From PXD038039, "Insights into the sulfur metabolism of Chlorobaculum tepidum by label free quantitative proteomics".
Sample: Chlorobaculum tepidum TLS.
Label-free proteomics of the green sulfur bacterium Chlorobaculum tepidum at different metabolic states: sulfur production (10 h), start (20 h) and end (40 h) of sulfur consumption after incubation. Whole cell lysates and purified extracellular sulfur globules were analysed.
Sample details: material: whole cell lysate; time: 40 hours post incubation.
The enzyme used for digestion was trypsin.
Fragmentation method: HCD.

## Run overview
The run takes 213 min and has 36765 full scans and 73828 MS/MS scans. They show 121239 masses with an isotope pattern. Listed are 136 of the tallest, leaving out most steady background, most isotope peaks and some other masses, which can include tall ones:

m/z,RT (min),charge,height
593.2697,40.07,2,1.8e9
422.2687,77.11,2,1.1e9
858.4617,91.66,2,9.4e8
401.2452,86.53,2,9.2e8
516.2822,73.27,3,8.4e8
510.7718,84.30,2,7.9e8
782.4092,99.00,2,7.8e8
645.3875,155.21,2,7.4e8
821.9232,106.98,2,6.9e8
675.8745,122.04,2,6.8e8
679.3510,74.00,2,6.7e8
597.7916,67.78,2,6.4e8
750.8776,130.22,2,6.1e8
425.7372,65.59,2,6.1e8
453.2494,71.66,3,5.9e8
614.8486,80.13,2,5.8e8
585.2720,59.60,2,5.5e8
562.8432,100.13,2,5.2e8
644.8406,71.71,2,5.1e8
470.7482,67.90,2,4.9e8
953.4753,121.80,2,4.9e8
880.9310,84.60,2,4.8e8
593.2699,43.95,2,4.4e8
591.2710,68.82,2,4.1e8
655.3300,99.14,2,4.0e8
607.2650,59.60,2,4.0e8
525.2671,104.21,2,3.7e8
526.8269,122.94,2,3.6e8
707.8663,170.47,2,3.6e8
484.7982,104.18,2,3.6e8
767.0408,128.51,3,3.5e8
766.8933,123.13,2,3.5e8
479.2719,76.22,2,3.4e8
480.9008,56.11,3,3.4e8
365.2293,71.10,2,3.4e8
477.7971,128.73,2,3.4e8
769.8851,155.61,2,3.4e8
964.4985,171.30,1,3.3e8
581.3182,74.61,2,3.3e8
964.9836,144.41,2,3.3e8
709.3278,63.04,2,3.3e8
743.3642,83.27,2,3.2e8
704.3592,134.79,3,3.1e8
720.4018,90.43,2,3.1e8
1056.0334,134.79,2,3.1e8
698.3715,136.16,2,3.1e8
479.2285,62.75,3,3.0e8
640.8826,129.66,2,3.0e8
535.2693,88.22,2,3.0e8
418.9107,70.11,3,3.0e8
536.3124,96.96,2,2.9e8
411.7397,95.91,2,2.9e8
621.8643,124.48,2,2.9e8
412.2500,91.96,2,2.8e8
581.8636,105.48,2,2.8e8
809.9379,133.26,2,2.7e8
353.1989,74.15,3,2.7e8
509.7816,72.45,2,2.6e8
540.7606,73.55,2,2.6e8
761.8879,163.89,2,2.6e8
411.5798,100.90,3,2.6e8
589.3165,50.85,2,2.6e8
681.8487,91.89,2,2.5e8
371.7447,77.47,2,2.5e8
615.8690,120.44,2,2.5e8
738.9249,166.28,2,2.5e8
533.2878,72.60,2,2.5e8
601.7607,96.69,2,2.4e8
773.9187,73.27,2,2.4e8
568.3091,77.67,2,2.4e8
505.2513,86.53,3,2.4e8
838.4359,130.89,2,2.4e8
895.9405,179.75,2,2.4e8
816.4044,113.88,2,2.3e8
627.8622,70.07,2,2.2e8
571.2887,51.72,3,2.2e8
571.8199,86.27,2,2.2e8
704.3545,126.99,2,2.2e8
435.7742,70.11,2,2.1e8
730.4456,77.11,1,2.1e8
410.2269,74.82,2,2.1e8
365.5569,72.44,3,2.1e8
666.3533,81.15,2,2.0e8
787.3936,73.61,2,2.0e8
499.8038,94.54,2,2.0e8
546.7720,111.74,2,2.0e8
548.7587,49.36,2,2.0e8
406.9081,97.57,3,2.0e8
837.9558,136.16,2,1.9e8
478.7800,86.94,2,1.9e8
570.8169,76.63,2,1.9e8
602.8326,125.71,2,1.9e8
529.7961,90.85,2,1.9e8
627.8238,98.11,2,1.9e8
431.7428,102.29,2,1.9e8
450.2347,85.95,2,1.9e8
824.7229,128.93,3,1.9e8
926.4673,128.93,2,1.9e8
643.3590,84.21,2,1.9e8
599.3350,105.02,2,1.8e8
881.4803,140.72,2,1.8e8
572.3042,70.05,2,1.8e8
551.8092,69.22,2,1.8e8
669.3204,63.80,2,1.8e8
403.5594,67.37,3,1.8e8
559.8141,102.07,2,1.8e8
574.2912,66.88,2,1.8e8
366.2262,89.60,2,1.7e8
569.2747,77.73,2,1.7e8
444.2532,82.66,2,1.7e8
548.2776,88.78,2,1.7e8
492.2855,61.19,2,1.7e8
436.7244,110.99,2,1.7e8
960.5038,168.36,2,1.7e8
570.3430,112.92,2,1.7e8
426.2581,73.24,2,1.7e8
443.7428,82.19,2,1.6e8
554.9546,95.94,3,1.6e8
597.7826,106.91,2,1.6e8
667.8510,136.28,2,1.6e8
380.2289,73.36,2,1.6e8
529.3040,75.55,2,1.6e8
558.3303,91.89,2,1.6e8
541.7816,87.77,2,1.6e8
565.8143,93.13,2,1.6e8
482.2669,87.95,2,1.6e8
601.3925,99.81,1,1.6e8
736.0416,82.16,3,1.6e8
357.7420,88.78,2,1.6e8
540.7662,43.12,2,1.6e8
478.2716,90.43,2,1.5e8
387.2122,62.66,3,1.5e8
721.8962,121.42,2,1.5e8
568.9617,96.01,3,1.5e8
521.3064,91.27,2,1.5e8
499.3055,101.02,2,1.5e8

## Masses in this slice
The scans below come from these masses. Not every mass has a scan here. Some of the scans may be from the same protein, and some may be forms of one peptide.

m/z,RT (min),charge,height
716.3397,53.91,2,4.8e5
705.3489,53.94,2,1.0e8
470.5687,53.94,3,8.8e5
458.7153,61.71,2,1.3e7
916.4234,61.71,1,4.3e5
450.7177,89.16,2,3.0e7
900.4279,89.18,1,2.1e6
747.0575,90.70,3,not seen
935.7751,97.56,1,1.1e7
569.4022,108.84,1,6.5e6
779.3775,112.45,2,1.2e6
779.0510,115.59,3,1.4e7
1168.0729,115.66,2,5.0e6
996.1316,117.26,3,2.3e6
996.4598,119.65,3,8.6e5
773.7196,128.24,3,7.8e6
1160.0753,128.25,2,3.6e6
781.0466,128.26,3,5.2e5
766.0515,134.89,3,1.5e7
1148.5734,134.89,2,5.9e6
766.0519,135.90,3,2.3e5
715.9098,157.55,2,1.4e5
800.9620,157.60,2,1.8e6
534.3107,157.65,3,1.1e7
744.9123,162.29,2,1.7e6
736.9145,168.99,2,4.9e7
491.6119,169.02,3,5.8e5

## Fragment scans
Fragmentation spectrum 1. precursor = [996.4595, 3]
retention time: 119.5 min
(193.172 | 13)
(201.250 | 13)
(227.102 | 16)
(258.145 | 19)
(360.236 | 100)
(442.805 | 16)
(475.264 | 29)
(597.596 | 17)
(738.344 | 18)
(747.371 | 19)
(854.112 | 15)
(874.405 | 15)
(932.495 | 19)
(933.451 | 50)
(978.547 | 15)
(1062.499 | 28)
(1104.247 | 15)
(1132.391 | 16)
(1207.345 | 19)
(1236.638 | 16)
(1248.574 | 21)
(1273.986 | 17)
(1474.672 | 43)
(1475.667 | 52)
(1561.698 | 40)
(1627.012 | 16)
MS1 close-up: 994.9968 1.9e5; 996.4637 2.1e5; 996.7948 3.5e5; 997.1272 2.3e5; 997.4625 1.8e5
Rank 1: VGISSADASSTSYTVSPEWEWNSAN[+0.9840]GKR
Est. probability: 85%
Alternatives: none
Source protein: DUF541 domain-containing protein (CT1867, Q8KBC2)
Annotation:
internal PE	227.102
internal GIS	258.145
y3	360.236
y4	475.264
y7	747.371
y8	933.451
y9	1062.499
y10	1248.574
y12	1474.672
y12 13C	1475.667
y13	1561.698

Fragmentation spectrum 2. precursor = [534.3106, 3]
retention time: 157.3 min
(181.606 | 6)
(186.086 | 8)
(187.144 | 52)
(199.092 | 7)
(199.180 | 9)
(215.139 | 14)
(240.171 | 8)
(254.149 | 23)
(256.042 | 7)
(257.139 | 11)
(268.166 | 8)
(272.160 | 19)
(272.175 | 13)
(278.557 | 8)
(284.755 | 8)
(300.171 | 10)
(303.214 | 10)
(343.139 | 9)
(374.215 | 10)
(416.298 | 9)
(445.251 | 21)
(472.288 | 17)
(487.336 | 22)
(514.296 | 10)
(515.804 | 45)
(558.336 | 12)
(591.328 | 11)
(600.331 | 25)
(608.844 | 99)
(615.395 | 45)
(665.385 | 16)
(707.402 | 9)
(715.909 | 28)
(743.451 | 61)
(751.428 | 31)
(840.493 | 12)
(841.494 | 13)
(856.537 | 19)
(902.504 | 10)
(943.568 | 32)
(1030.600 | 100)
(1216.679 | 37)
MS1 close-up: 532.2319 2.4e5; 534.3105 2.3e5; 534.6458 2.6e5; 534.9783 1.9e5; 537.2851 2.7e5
Rank 1: VATLWSSLQQALRK
Est. probability: 99%
Alternatives: none
Source protein: DUF541 domain-containing protein (CT1867, Q8KBC2)
Annotation:
internal TL-CO	187.144
internal TL	215.139
b3-H2O	254.149
b3	272.160
internal LW-CO	272.175
internal LW	300.171
y2	303.214
y3	416.298
y8²⁺	472.288
y4	487.336
y9²⁺	515.804
y10-NH3²⁺	600.331
y10²⁺	608.844
y5	615.395
y11²⁺	665.385
y12-NH3²⁺	707.402
y12²⁺	715.909
y6	743.451
y13²⁺	751.428
y7	856.537
y8	943.568
y9	1030.600
y10	1216.679

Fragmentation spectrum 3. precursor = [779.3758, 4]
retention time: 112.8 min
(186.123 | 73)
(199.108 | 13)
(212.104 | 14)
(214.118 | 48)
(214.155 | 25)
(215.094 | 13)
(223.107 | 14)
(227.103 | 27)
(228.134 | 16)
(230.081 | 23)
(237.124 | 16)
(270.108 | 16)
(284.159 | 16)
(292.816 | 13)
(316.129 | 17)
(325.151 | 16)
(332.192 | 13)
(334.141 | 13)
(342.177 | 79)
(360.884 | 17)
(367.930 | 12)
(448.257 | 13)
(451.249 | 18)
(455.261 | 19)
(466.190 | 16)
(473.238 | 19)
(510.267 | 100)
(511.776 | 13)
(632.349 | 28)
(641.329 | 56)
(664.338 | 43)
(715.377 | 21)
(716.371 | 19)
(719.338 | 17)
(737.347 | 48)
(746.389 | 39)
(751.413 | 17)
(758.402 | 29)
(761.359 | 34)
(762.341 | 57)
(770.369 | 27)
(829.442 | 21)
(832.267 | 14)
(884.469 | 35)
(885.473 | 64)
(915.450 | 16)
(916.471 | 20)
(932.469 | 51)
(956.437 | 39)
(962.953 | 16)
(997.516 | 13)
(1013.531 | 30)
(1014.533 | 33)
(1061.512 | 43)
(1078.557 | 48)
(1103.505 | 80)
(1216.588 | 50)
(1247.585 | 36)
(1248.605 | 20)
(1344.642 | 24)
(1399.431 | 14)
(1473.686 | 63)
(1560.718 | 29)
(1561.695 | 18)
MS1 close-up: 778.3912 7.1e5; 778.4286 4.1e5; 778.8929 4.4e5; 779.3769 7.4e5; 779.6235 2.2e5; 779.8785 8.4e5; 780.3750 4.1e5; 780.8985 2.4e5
Rank 1: KVGISSADASSTSYTVSPEWEWNSANGKR
Est. probability: 90%
Alternatives: none
Source protein: DUF541 domain-containing protein (CT1867, Q8KBC2)
Annotation:
internal VSP	284.159
y6	632.349
y12²⁺	737.347
y7	746.389
b8	758.402
b9	829.442
y8-NH3	915.450
b10	916.471
y8	932.469
y9	1061.512
y10	1247.585
y12	1473.686
y13	1560.718

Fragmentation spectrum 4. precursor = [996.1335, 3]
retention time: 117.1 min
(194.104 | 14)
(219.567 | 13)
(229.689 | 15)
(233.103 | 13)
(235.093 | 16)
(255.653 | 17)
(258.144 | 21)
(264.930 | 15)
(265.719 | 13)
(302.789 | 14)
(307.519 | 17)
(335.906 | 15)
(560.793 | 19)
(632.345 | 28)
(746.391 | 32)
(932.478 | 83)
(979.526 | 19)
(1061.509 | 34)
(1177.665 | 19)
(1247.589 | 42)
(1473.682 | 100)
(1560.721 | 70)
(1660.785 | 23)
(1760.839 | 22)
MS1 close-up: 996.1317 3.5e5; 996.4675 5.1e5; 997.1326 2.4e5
Against scan 1, the neutral mass is about 0.98 Da lighter. Moved by the same mass: that scan's y7 to 746.391, y8 to 932.478, y9 to 1061.509, y10 to 1247.589, y12 to 1473.682.
Rank 1: VGISSADASSTSYTVSPEWEWNSANGKR
Est. probability: 90%
Alternatives: none
Source protein: DUF541 domain-containing protein (CT1867, Q8KBC2)
Annotation:
internal GIS	258.144
y6	632.345
y7	746.391
y8	932.478
y9	1061.509
y10	1247.589
y12	1473.682
y13	1560.721
y15	1760.839

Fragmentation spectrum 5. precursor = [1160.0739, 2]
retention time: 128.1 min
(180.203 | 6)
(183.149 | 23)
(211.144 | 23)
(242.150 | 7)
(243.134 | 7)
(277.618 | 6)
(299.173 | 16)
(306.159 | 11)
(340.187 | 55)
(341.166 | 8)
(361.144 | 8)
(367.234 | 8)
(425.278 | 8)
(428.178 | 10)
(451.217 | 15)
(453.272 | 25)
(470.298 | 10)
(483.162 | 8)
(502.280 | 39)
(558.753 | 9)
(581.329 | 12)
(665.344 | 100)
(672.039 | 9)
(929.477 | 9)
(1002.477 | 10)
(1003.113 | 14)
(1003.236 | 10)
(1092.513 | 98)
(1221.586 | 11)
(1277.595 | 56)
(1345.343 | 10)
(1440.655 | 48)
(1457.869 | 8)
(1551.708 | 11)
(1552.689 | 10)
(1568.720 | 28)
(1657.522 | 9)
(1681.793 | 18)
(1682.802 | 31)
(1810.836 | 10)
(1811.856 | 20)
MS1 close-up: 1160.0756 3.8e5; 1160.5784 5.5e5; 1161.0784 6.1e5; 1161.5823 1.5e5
Rank 1: LGQPLELQYGQPQSDYPVMR
Est. probability: 99%
Alternatives: none
Source protein: DUF541 domain-containing protein (CT1867, Q8KBC2)
Annotation:
internal PL-CO	183.149
internal PL	211.144
internal LQ	242.150
internal LE	243.134
b3	299.173
y2	306.159
internal PLE	340.187
internal PQSD	428.178
internal PLEL	453.272
y4	502.280
internal PLELQ	581.329
y5	665.344
y17-NH3²⁺	1002.477
y9	1092.513
y11	1277.595
y12	1440.655
y13	1568.720
y14	1681.793
y14 13C	1682.802
y15	1810.836

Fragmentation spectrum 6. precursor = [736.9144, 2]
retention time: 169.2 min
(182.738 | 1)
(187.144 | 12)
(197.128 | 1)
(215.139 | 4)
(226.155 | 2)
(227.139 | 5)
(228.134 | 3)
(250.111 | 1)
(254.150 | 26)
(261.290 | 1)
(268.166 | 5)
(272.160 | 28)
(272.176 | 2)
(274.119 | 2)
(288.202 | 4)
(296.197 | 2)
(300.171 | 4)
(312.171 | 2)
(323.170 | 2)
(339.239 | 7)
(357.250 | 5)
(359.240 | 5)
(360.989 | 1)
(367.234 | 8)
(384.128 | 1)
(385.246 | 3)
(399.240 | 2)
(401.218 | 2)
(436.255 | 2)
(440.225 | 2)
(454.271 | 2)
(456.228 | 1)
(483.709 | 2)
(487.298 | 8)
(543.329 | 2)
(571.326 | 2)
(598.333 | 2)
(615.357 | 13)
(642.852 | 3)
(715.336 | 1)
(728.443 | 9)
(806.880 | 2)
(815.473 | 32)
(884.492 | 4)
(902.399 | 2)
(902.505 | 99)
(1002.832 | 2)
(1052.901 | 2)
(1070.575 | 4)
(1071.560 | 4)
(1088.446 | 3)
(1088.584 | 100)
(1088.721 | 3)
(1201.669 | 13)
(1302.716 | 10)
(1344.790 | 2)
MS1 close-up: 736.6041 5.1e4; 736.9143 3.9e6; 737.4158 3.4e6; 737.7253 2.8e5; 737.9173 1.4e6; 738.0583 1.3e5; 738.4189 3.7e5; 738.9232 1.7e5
Compared with scan 2, this peptide measures about 128.10 Da lighter. Shared peaks include that scan's b3. Shifted by that mass: scan 2's y3 to 288.202 (y2 here), y4 to 359.240 (y3 here), y5 to 487.298 (y4 here), y6 to 615.357 (y5 here), y7 to 728.443 (y6 here).
Rank 1: VATLWSSLQQALR
Est. probability: 99%
Alternatives: none
Source protein: DUF541 domain-containing protein (CT1867, Q8KBC2)
Annotation:
internal TL-CO	187.144
internal TL-H2O	197.128
internal TL	215.139
b3-H2O	254.150
b3	272.160
internal LW-CO	272.176
internal WS	274.119
y2	288.202
internal LW	300.171
a4	357.250
y3	359.240
b4-H2O	367.234
b4	385.246
internal TLW	401.218
y4	487.298
a5	543.329
b5	571.326
y5-NH3	598.333
y5	615.357
y11-H2O²⁺	642.852
y6	728.443
y7	815.473
y8-H2O	884.492
y8	902.505
y9-H2O	1070.575
y9-NH3	1071.560
y9	1088.584
y10	1201.669
y11	1302.716

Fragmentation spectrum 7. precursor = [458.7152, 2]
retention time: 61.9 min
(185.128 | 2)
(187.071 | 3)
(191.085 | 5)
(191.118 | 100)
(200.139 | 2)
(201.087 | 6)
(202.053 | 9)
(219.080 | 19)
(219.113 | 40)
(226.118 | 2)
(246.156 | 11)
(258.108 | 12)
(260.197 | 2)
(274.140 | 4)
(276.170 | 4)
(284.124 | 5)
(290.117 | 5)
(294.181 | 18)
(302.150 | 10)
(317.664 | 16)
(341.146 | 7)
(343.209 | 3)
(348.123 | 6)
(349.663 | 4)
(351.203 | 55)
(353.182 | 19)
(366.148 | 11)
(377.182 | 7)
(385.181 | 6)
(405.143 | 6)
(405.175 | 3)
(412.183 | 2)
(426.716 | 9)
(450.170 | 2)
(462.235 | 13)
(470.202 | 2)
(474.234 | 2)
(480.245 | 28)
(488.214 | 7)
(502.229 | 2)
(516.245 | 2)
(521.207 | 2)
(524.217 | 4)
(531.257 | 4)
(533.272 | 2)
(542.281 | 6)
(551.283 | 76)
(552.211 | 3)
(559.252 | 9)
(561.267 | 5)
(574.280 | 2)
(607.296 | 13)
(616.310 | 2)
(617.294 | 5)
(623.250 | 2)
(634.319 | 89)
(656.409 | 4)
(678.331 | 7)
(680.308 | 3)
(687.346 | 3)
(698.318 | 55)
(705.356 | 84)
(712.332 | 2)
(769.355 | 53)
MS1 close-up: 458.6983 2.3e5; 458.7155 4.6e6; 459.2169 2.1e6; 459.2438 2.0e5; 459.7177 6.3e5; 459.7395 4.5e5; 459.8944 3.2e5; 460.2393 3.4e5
Rank 1: FAM[+15.9949]AEGFK
Est. probability: 99%
Alternatives: none
Source protein: DUF541 domain-containing protein (CT1867, Q8KBC2)
Annotation:
internal EG	187.071
internal AM[+15.9949]-CO	191.085
a2	191.118
internal AE	201.087
internal AM[+15.9949]	219.080
b2	219.113
internal AEG	258.108
y2-H2O	276.170
internal AM[+15.9949]A	290.117
y2	294.181
b3-CH4SO	302.150
y6-CH4SO²⁺	317.664
y6-NH3²⁺	341.146
internal M[+15.9949]AE	348.123
y6²⁺	349.663
y3	351.203
y7-CH4SO²⁺	353.182
b3	366.148
y7²⁺	385.181
internal M[+15.9949]AEG	405.143
internal AEGF	405.175
precursor-CH4SO²⁺	426.716
y4-H2O	462.235
y4	480.245
b5-CH4SO	502.229
y5-H2O	533.272
y5	551.283
b6-CH4SO	559.252
b6	623.250
y6-CH4SO	634.319
y6-H2O	680.308
y6	698.318
y7-CH4SO	705.356
y7	769.355

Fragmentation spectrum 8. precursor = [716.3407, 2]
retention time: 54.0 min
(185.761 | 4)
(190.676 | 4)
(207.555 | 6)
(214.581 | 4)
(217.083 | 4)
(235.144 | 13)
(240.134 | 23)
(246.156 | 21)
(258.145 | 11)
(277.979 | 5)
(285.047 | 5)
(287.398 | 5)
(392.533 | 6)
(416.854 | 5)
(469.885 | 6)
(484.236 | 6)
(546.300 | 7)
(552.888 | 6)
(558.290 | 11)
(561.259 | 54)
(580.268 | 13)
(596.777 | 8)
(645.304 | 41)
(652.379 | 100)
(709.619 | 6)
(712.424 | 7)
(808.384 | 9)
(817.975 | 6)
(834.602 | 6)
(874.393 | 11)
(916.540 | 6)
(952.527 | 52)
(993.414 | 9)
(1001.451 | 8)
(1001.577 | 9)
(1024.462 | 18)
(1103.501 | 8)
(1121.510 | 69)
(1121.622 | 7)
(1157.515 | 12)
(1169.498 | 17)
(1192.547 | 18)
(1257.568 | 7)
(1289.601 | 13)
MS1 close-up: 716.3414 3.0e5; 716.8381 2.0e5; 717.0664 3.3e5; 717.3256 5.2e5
Rank 1: AAPAPTDVEPGEQK, carrying a sodium ion in place of a proton (+21.982 Da) at an undetermined site
Est. probability: 90%
Alternatives: none
Source protein: DUF541 domain-containing protein (CT1867, Q8KBC2)
Annotation:
internal TD	217.083
b3	240.134
y2-NH3	258.145
y5	558.290
y10²⁺	561.259
y11²⁺	596.777
y12²⁺	645.304
y7	808.384
b9	874.393
y9	1024.462
y10-H2O	1103.501
y10	1121.510
b12	1157.515
y11	1192.547
y12	1289.601

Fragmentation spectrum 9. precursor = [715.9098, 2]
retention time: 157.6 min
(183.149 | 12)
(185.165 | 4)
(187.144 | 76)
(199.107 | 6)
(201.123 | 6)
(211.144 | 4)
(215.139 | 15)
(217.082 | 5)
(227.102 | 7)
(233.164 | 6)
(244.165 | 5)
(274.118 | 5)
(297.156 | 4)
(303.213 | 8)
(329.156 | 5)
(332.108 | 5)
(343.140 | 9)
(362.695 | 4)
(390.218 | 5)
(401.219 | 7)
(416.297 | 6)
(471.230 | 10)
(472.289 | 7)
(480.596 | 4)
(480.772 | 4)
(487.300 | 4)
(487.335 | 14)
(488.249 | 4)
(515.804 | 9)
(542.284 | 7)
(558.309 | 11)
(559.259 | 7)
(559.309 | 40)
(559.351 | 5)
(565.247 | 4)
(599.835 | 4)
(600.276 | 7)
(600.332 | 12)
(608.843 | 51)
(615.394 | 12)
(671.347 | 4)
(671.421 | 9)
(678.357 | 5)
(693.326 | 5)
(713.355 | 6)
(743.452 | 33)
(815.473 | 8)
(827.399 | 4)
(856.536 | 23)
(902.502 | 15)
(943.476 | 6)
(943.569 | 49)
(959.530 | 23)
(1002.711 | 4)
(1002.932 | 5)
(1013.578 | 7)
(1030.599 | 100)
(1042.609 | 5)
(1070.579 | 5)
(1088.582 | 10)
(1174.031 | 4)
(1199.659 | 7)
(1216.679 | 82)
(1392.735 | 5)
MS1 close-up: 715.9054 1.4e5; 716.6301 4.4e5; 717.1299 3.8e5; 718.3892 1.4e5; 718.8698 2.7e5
Compared with scan 2, the neutral mass is about 170.10 Da lighter. The peaks in common include that scan's y6, y7, y8, y8²⁺, y9, y9²⁺, y10 and y10²⁺.
Rank 1: TLWSSLQQALRK
Est. probability: 99%
Alternatives: none
Source protein: DUF541 domain-containing protein (CT1867, Q8KBC2)
Annotation:
a2	187.144
internal SL	201.123
b2	215.139
internal WS	274.118
y2	303.213
b3	401.219
y3	416.297
y8²⁺	472.289
y4	487.335
b4	488.249
y9²⁺	515.804
y10-H2O²⁺	599.835
y10-NH3²⁺	600.332
y10²⁺	608.843
y5	615.394
y6	743.452
y7	856.536
y8	943.569
y9-NH3	1013.578
y9	1030.599
y10-NH3	1199.659
y10	1216.679

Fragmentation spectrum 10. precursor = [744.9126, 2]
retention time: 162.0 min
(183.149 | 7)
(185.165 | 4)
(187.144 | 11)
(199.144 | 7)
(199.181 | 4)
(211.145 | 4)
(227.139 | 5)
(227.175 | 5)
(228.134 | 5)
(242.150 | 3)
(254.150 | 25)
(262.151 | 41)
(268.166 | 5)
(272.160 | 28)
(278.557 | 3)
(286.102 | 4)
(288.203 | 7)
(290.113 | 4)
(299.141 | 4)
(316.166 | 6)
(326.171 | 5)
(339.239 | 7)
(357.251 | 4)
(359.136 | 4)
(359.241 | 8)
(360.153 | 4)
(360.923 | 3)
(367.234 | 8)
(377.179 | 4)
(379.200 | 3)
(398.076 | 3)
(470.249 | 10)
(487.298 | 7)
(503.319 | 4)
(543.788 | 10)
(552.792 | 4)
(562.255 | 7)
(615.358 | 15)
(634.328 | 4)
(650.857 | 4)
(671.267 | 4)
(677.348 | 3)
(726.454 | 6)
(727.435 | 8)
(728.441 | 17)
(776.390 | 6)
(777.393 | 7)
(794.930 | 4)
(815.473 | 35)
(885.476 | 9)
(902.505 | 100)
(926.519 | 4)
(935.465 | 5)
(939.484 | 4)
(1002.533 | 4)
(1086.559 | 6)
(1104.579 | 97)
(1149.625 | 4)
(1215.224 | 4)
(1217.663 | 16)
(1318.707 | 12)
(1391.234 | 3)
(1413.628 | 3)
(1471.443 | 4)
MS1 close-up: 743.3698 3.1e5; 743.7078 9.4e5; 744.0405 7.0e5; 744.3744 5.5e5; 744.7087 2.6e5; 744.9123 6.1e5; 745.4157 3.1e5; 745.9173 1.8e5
Relative to scan 6, this peptide measures about 16.00 Da heavier. The peaks in common include that scan's b3, y2, y3, y4, y5, y6, y7 and y8. Moved by the same mass: scan 6's y9 to 1104.579, y10 to 1217.663, y11 to 1318.707.
Rank 1: VATLW[+15.9949]SSLQQALR
Est. probability: 90%
Alternatives: none
Source protein: DUF541 domain-containing protein (CT1867, Q8KBC2)
Annotation:
internal LQ	242.150
b3-H2O	254.150
b3	272.160
y2	288.203
internal W[+15.9949]S	290.113
internal LW[+15.9949]	316.166
y3	359.241
b4-H2O	367.234
y4	487.298
y9-H2O²⁺	543.788
y9²⁺	552.792
y5	615.358
y11-H2O²⁺	650.857
y6	728.441
y7	815.473
y8-NH3	885.476
y8	902.505
b9	1002.533
y9-H2O	1086.559
y9	1104.579
y10	1217.663
y11	1318.707

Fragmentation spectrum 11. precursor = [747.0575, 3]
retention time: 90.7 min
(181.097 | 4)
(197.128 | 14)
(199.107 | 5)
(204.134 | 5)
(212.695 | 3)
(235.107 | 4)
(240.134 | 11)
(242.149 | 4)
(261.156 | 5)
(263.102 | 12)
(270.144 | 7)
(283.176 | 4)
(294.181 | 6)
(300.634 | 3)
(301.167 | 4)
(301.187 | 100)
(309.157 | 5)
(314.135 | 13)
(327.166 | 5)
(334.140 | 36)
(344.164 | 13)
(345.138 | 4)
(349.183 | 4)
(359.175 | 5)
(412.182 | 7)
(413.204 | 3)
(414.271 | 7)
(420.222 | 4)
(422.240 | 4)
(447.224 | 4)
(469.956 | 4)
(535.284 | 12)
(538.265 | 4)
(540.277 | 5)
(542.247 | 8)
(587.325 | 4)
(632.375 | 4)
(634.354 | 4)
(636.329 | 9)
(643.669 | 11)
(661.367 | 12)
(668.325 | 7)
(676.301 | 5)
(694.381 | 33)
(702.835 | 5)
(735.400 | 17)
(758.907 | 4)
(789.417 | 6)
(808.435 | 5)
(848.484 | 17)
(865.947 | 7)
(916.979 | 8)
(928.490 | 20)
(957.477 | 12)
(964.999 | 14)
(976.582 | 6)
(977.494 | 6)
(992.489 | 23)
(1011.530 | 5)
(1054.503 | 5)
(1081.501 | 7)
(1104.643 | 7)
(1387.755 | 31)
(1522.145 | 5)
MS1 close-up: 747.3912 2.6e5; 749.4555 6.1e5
Rank 1: AAPAPTDVEPGEQKLTVSVSSR
Est. probability: 99%
Alternatives: none
Source protein: DUF541 domain-containing protein (CT1867, Q8KBC2)
Annotation:
b3	240.134
internal APT	270.144
internal PTD	314.135
y3	349.183
internal PGEQ	412.182
internal PTDV	413.204
y5	535.284
internal PGEQK	540.277
internal PTDVE	542.247
y6	634.354
y13²⁺	694.381
y7	735.400
y14²⁺	758.907
y15²⁺	808.435
y8	848.484
y16²⁺	865.947
y18²⁺	964.999
y9	976.582
y10	1104.643
y13	1387.755

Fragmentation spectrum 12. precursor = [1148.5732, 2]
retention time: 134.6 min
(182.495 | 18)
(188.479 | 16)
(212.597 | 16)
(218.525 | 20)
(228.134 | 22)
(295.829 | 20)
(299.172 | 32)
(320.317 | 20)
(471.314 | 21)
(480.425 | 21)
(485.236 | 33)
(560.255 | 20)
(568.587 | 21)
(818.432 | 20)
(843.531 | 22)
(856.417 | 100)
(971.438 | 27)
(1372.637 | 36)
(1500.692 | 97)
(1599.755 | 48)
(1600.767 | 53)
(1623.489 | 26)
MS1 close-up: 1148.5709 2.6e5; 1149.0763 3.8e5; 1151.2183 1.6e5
Rank 1: LGGAIDAVVGAGSGTVDGLSYSSSR
Est. probability: 90%
Alternatives: none
Source protein: DUF541 domain-containing protein (CT1867, Q8KBC2)
Annotation:
b3	228.134
b4	299.172
y8	856.417
y9	971.438
y14	1372.637
y16	1500.692
y17	1599.755
y17 13C	1600.767

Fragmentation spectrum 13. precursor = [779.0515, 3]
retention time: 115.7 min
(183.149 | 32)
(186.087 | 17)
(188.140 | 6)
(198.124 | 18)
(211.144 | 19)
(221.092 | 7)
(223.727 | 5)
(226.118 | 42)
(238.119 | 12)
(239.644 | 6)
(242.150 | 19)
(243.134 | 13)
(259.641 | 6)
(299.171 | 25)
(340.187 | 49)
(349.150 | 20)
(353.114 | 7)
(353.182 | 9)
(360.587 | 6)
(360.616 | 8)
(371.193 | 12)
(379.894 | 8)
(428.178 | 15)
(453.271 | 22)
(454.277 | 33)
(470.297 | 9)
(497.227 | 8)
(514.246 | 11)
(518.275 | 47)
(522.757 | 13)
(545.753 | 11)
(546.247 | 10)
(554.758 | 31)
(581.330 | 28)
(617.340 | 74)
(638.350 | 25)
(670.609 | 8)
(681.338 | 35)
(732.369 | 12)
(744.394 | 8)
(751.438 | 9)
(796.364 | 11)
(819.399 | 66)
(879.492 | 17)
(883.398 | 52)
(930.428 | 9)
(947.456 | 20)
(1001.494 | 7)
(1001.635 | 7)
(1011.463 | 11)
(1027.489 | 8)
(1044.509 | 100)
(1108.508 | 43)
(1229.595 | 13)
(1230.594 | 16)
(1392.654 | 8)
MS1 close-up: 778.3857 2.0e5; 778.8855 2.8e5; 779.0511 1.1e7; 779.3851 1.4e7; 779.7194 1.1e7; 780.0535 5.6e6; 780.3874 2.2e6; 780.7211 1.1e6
Compared with scan 5, the neutral mass is about 16.00 Da heavier. Recurring here: scan 5's b3. Shifted by that mass: scan 5's y4 to 518.275, y5 to 681.338, y9 to 1108.508.
Rank 1: LGQPLELQYGQPQSDYPVM[+15.9949]R
Est. probability: 99%
Alternatives: none
Source protein: DUF541 domain-containing protein (CT1867, Q8KBC2)
Annotation:
y4²⁺	259.641
b3	299.171
internal PLE	340.187
internal QYG	349.150
internal ELQ-H2O	353.182
internal ELQ	371.193
internal PQSD	428.178
internal PLEL	453.271
y4-CH4SO	454.277
y8-H2O²⁺	497.227
y4	518.275
y9-CH4SO²⁺	522.757
y9-H2O²⁺	545.753
y9-NH3²⁺	546.247
y9²⁺	554.758
internal PLELQ	581.330
y5-CH4SO	617.340
b6	638.350
y5	681.338
y6-CH4SO	732.369
internal PLELQY	744.394
b7	751.438
y6	796.364
y7-CH4SO	819.399
b8	879.492
y7	883.398
y8-CH4SO	947.456
y8	1011.463
y9-CH4SO	1044.509
y9	1108.508
y11-CH4SO	1229.595
y11-CH4SO 13C	1230.594
y12-CH4SO	1392.654

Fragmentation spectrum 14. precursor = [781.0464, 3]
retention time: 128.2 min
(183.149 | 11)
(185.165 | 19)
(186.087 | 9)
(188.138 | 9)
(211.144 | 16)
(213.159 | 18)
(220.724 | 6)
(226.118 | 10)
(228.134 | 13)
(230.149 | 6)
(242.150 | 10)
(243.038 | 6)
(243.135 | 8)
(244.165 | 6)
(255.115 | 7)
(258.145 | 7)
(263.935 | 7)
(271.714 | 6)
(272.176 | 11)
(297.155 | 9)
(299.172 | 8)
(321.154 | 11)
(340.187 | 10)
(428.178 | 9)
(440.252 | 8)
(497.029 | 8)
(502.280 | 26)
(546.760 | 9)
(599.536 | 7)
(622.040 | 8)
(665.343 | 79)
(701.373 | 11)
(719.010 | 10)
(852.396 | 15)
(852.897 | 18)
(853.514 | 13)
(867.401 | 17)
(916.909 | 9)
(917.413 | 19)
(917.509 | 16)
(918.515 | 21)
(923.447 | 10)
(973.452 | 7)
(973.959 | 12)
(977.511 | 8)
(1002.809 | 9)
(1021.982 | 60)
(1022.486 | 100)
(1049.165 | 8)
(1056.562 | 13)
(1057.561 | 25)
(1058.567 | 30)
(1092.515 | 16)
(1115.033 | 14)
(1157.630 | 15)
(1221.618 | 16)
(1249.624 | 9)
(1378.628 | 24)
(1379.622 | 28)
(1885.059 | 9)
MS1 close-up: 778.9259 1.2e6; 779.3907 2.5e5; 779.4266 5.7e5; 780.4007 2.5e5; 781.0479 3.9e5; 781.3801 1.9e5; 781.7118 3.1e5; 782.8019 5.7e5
Rank 1: LGQPLELQYGQPQSDYPVMR and a sodium ion in place of a proton (+21.982 Da), position not fixed by the fragments
Est. probability: 40%
Alternatives: none
Source protein: DUF541 domain-containing protein (CT1867, Q8KBC2), if the peptide is right
Annotation:
b3	299.172
internal PQSD	428.178
y4	502.280
y9²⁺	546.760
y5	665.343
y7	867.401
y15²⁺	916.909
y16²⁺	973.452
y16²⁺ 13C	973.959
y17²⁺	1021.982
y17²⁺ 13C	1022.486
y9	1092.515
a11	1221.618
b11	1249.624

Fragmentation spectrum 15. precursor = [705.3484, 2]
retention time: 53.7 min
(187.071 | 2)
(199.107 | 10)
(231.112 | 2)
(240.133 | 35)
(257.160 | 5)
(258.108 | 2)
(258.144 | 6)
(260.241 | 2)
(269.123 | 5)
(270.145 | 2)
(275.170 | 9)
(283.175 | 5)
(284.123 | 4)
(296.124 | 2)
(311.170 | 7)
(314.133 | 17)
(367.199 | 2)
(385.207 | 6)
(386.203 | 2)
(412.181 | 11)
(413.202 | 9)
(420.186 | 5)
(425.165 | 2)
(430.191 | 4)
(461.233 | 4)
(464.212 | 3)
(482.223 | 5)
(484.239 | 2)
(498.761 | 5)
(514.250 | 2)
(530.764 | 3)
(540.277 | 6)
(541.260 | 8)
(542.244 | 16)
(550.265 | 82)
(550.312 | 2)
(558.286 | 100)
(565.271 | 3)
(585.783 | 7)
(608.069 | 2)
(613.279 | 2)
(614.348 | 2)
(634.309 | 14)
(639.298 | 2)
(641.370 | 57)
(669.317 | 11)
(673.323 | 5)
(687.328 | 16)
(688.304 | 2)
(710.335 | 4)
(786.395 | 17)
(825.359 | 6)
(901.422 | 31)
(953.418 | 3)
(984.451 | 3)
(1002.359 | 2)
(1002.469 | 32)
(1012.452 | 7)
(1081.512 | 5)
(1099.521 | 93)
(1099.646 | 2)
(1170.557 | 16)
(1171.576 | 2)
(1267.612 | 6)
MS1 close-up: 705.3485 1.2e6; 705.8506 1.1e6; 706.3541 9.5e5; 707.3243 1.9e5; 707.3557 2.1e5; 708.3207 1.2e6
Compared with scan 8, this peptide measures about 21.98 Da lighter. The peaks in common include scan 8's b3 and y5. Shifted by that mass, divided by the ion's charge: that scan's y7 to 786.395, y9 to 1002.469, y10 to 1099.521, y10²⁺ to 550.265, y11 to 1170.557.
Rank 1: AAPAPTDVEPGEQK
Est. probability: 99%
Alternatives: none
Source protein: DUF541 domain-containing protein (CT1867, Q8KBC2)
Annotation:
internal GE	187.071
internal PT	199.107
b3	240.133
y2-H2O	257.160
internal EQ	258.108
y2-NH3	258.144
internal APT	270.145
y2	275.170
a4	283.175
internal EPG	284.123
internal PTD-H2O	296.124
b4	311.170
internal PTD	314.133
internal PAPT	367.199
y3-H2O	386.203
internal PGEQ	412.181
internal PTDV	413.202
y4	461.233
internal PAPTD	482.223
y5-H2O	540.277
y5-NH3	541.260
internal PTDVE	542.244
y10²⁺	550.265
y5	558.286
y11²⁺	585.783
y12²⁺	634.309
internal PTDVEP	639.298
y6-H2O	669.317
y6	687.328
y7	786.395
y8	901.422
y9-H2O	984.451
y9	1002.469
y10-H2O	1081.512
y10	1099.521
y11	1170.557
y12	1267.612

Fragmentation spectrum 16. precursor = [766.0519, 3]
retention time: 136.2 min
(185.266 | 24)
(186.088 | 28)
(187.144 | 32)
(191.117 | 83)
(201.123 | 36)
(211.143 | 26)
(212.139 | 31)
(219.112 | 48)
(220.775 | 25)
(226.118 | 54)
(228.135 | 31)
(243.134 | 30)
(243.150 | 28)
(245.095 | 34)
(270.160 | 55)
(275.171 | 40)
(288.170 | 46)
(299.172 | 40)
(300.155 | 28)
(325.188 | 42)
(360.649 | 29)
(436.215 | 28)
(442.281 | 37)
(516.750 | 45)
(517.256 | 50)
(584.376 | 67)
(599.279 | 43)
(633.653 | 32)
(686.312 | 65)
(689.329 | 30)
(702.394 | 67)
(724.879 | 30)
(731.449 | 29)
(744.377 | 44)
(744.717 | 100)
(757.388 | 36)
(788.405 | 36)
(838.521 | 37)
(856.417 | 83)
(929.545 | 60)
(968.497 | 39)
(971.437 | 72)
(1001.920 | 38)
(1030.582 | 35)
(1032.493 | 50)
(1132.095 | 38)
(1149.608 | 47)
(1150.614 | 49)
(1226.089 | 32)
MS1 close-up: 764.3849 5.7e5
The same neutral mass as scan 12, in a different charge state, but 2 min later. Recurring here: that scan's b3, b4, y8 and y9.
Rank 1: LGGAIDAVVGAGSGTVDGLSYSSSR
Est. probability: 90%
Alternatives: none
Source protein: DUF541 domain-containing protein (CT1867, Q8KBC2)
Annotation:
b3	228.135
b4	299.172
y4	436.215
y5	599.279
y6	686.312
y8	856.417
y9	971.437

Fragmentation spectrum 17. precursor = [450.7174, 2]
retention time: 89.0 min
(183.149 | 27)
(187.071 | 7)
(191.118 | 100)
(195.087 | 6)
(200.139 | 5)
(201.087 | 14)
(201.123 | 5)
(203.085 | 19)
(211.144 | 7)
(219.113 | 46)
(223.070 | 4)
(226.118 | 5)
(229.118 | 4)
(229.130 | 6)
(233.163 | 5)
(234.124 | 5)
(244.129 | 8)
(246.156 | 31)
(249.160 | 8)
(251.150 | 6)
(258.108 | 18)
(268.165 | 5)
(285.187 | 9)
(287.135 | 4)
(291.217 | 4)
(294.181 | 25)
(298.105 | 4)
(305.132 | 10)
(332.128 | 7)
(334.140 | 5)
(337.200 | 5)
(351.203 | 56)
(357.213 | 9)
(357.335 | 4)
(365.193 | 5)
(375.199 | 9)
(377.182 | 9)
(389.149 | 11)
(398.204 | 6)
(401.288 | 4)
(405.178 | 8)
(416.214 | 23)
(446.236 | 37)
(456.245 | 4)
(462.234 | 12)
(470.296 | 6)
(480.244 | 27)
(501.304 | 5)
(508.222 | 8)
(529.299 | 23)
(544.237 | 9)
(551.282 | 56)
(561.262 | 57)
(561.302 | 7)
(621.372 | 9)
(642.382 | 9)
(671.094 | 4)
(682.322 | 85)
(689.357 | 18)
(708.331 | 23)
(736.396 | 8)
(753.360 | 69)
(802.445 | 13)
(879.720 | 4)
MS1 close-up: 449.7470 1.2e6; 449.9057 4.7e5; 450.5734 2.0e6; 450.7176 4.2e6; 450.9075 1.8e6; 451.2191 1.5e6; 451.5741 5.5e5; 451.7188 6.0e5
Relative to scan 7, the neutral mass is about 16.00 Da lighter. The peaks in common include that scan's b2, y2, y3, y4 and y5. Moved by the same mass, divided by the ion's charge: scan 7's y6 to 682.322, y7 to 753.360, y7²⁺ to 377.182.
Rank 1: FAMAEGFK
Est. probability: 99%
Alternatives: none
Source protein: DUF541 domain-containing protein (CT1867, Q8KBC2)
Annotation:
internal EG	187.071
a2	191.118
internal AE	201.087
internal AM	203.085
b2	219.113
internal AEG	258.108
y2	294.181
internal MAE	332.128
internal EGF	334.140
y3	351.203
y7²⁺	377.182
internal MAEG	389.149
internal AEGF	405.178
y4-H2O	462.234
y4	480.244
y5	551.282
y6	682.322
y7	753.360

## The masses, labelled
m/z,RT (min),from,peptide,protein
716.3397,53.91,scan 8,"AAPAPTDVEPGEQK, carrying a sodium ion in place of a proton (+21.982 Da) at an undetermined site",DUF541 domain-containing protein (Q8KBC2)
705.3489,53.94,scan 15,AAPAPTDVEPGEQK,DUF541 domain-containing protein (Q8KBC2)
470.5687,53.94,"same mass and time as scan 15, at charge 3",AAPAPTDVEPGEQK,DUF541 domain-containing protein (Q8KBC2)
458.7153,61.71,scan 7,FAM[+15.9949]AEGFK,DUF541 domain-containing protein (Q8KBC2)
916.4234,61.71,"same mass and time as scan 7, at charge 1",FAM[+15.9949]AEGFK,DUF541 domain-containing protein (Q8KBC2)
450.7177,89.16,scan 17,FAMAEGFK,DUF541 domain-containing protein (Q8KBC2)
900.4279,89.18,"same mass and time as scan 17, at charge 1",FAMAEGFK,DUF541 domain-containing protein (Q8KBC2)
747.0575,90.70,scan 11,AAPAPTDVEPGEQKLTVSVSSR,DUF541 domain-containing protein (Q8KBC2)
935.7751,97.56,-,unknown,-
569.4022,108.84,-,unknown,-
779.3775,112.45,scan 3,KVGISSADASSTSYTVSPEWEWNSANGKR,DUF541 domain-containing protein (Q8KBC2)
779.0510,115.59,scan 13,LGQPLELQYGQPQSDYPVM[+15.9949]R,DUF541 domain-containing protein (Q8KBC2)
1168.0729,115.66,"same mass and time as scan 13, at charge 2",LGQPLELQYGQPQSDYPVM[+15.9949]R,DUF541 domain-containing protein (Q8KBC2)
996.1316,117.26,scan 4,VGISSADASSTSYTVSPEWEWNSANGKR,DUF541 domain-containing protein (Q8KBC2)
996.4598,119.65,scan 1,VGISSADASSTSYTVSPEWEWNSAN[+0.9840]GKR,DUF541 domain-containing protein (Q8KBC2)
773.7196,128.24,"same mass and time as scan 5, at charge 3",LGQPLELQYGQPQSDYPVMR,DUF541 domain-containing protein (Q8KBC2)
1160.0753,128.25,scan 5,LGQPLELQYGQPQSDYPVMR,DUF541 domain-containing protein (Q8KBC2)
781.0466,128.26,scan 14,LGQPLELQYGQPQSDYPVMR with a sodium ion in place of a proton (+21.982 Da) (unlocalised) (only a guess),"DUF541 domain-containing protein (Q8KBC2), if the peptide is right"
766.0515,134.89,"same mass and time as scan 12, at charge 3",LGGAIDAVVGAGSGTVDGLSYSSSR,DUF541 domain-containing protein (Q8KBC2)
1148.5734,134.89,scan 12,LGGAIDAVVGAGSGTVDGLSYSSSR,DUF541 domain-containing protein (Q8KBC2)
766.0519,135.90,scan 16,LGGAIDAVVGAGSGTVDGLSYSSSR,DUF541 domain-containing protein (Q8KBC2)
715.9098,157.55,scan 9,TLWSSLQQALRK,DUF541 domain-containing protein (Q8KBC2)
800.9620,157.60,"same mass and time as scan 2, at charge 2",VATLWSSLQQALRK,DUF541 domain-containing protein (Q8KBC2)
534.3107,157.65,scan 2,VATLWSSLQQALRK,DUF541 domain-containing protein (Q8KBC2)
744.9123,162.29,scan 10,VATLW[+15.9949]SSLQQALR,DUF541 domain-containing protein (Q8KBC2)
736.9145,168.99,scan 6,VATLWSSLQQALR,DUF541 domain-containing protein (Q8KBC2)
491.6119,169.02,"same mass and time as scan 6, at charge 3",VATLWSSLQQALR,DUF541 domain-containing protein (Q8KBC2)

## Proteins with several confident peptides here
- Scans 1, 2, 3, 4, 5, 6, 7, 8, 9, 10, 11, 12, 13, 15, 16 and 17: 10 peptides of DUF541 domain-containing protein (CT1867, Q8KBC2). These scans cover residues 57-98, 119-143 and 174-223 of its 232 residues. Scan 14 may belong here too.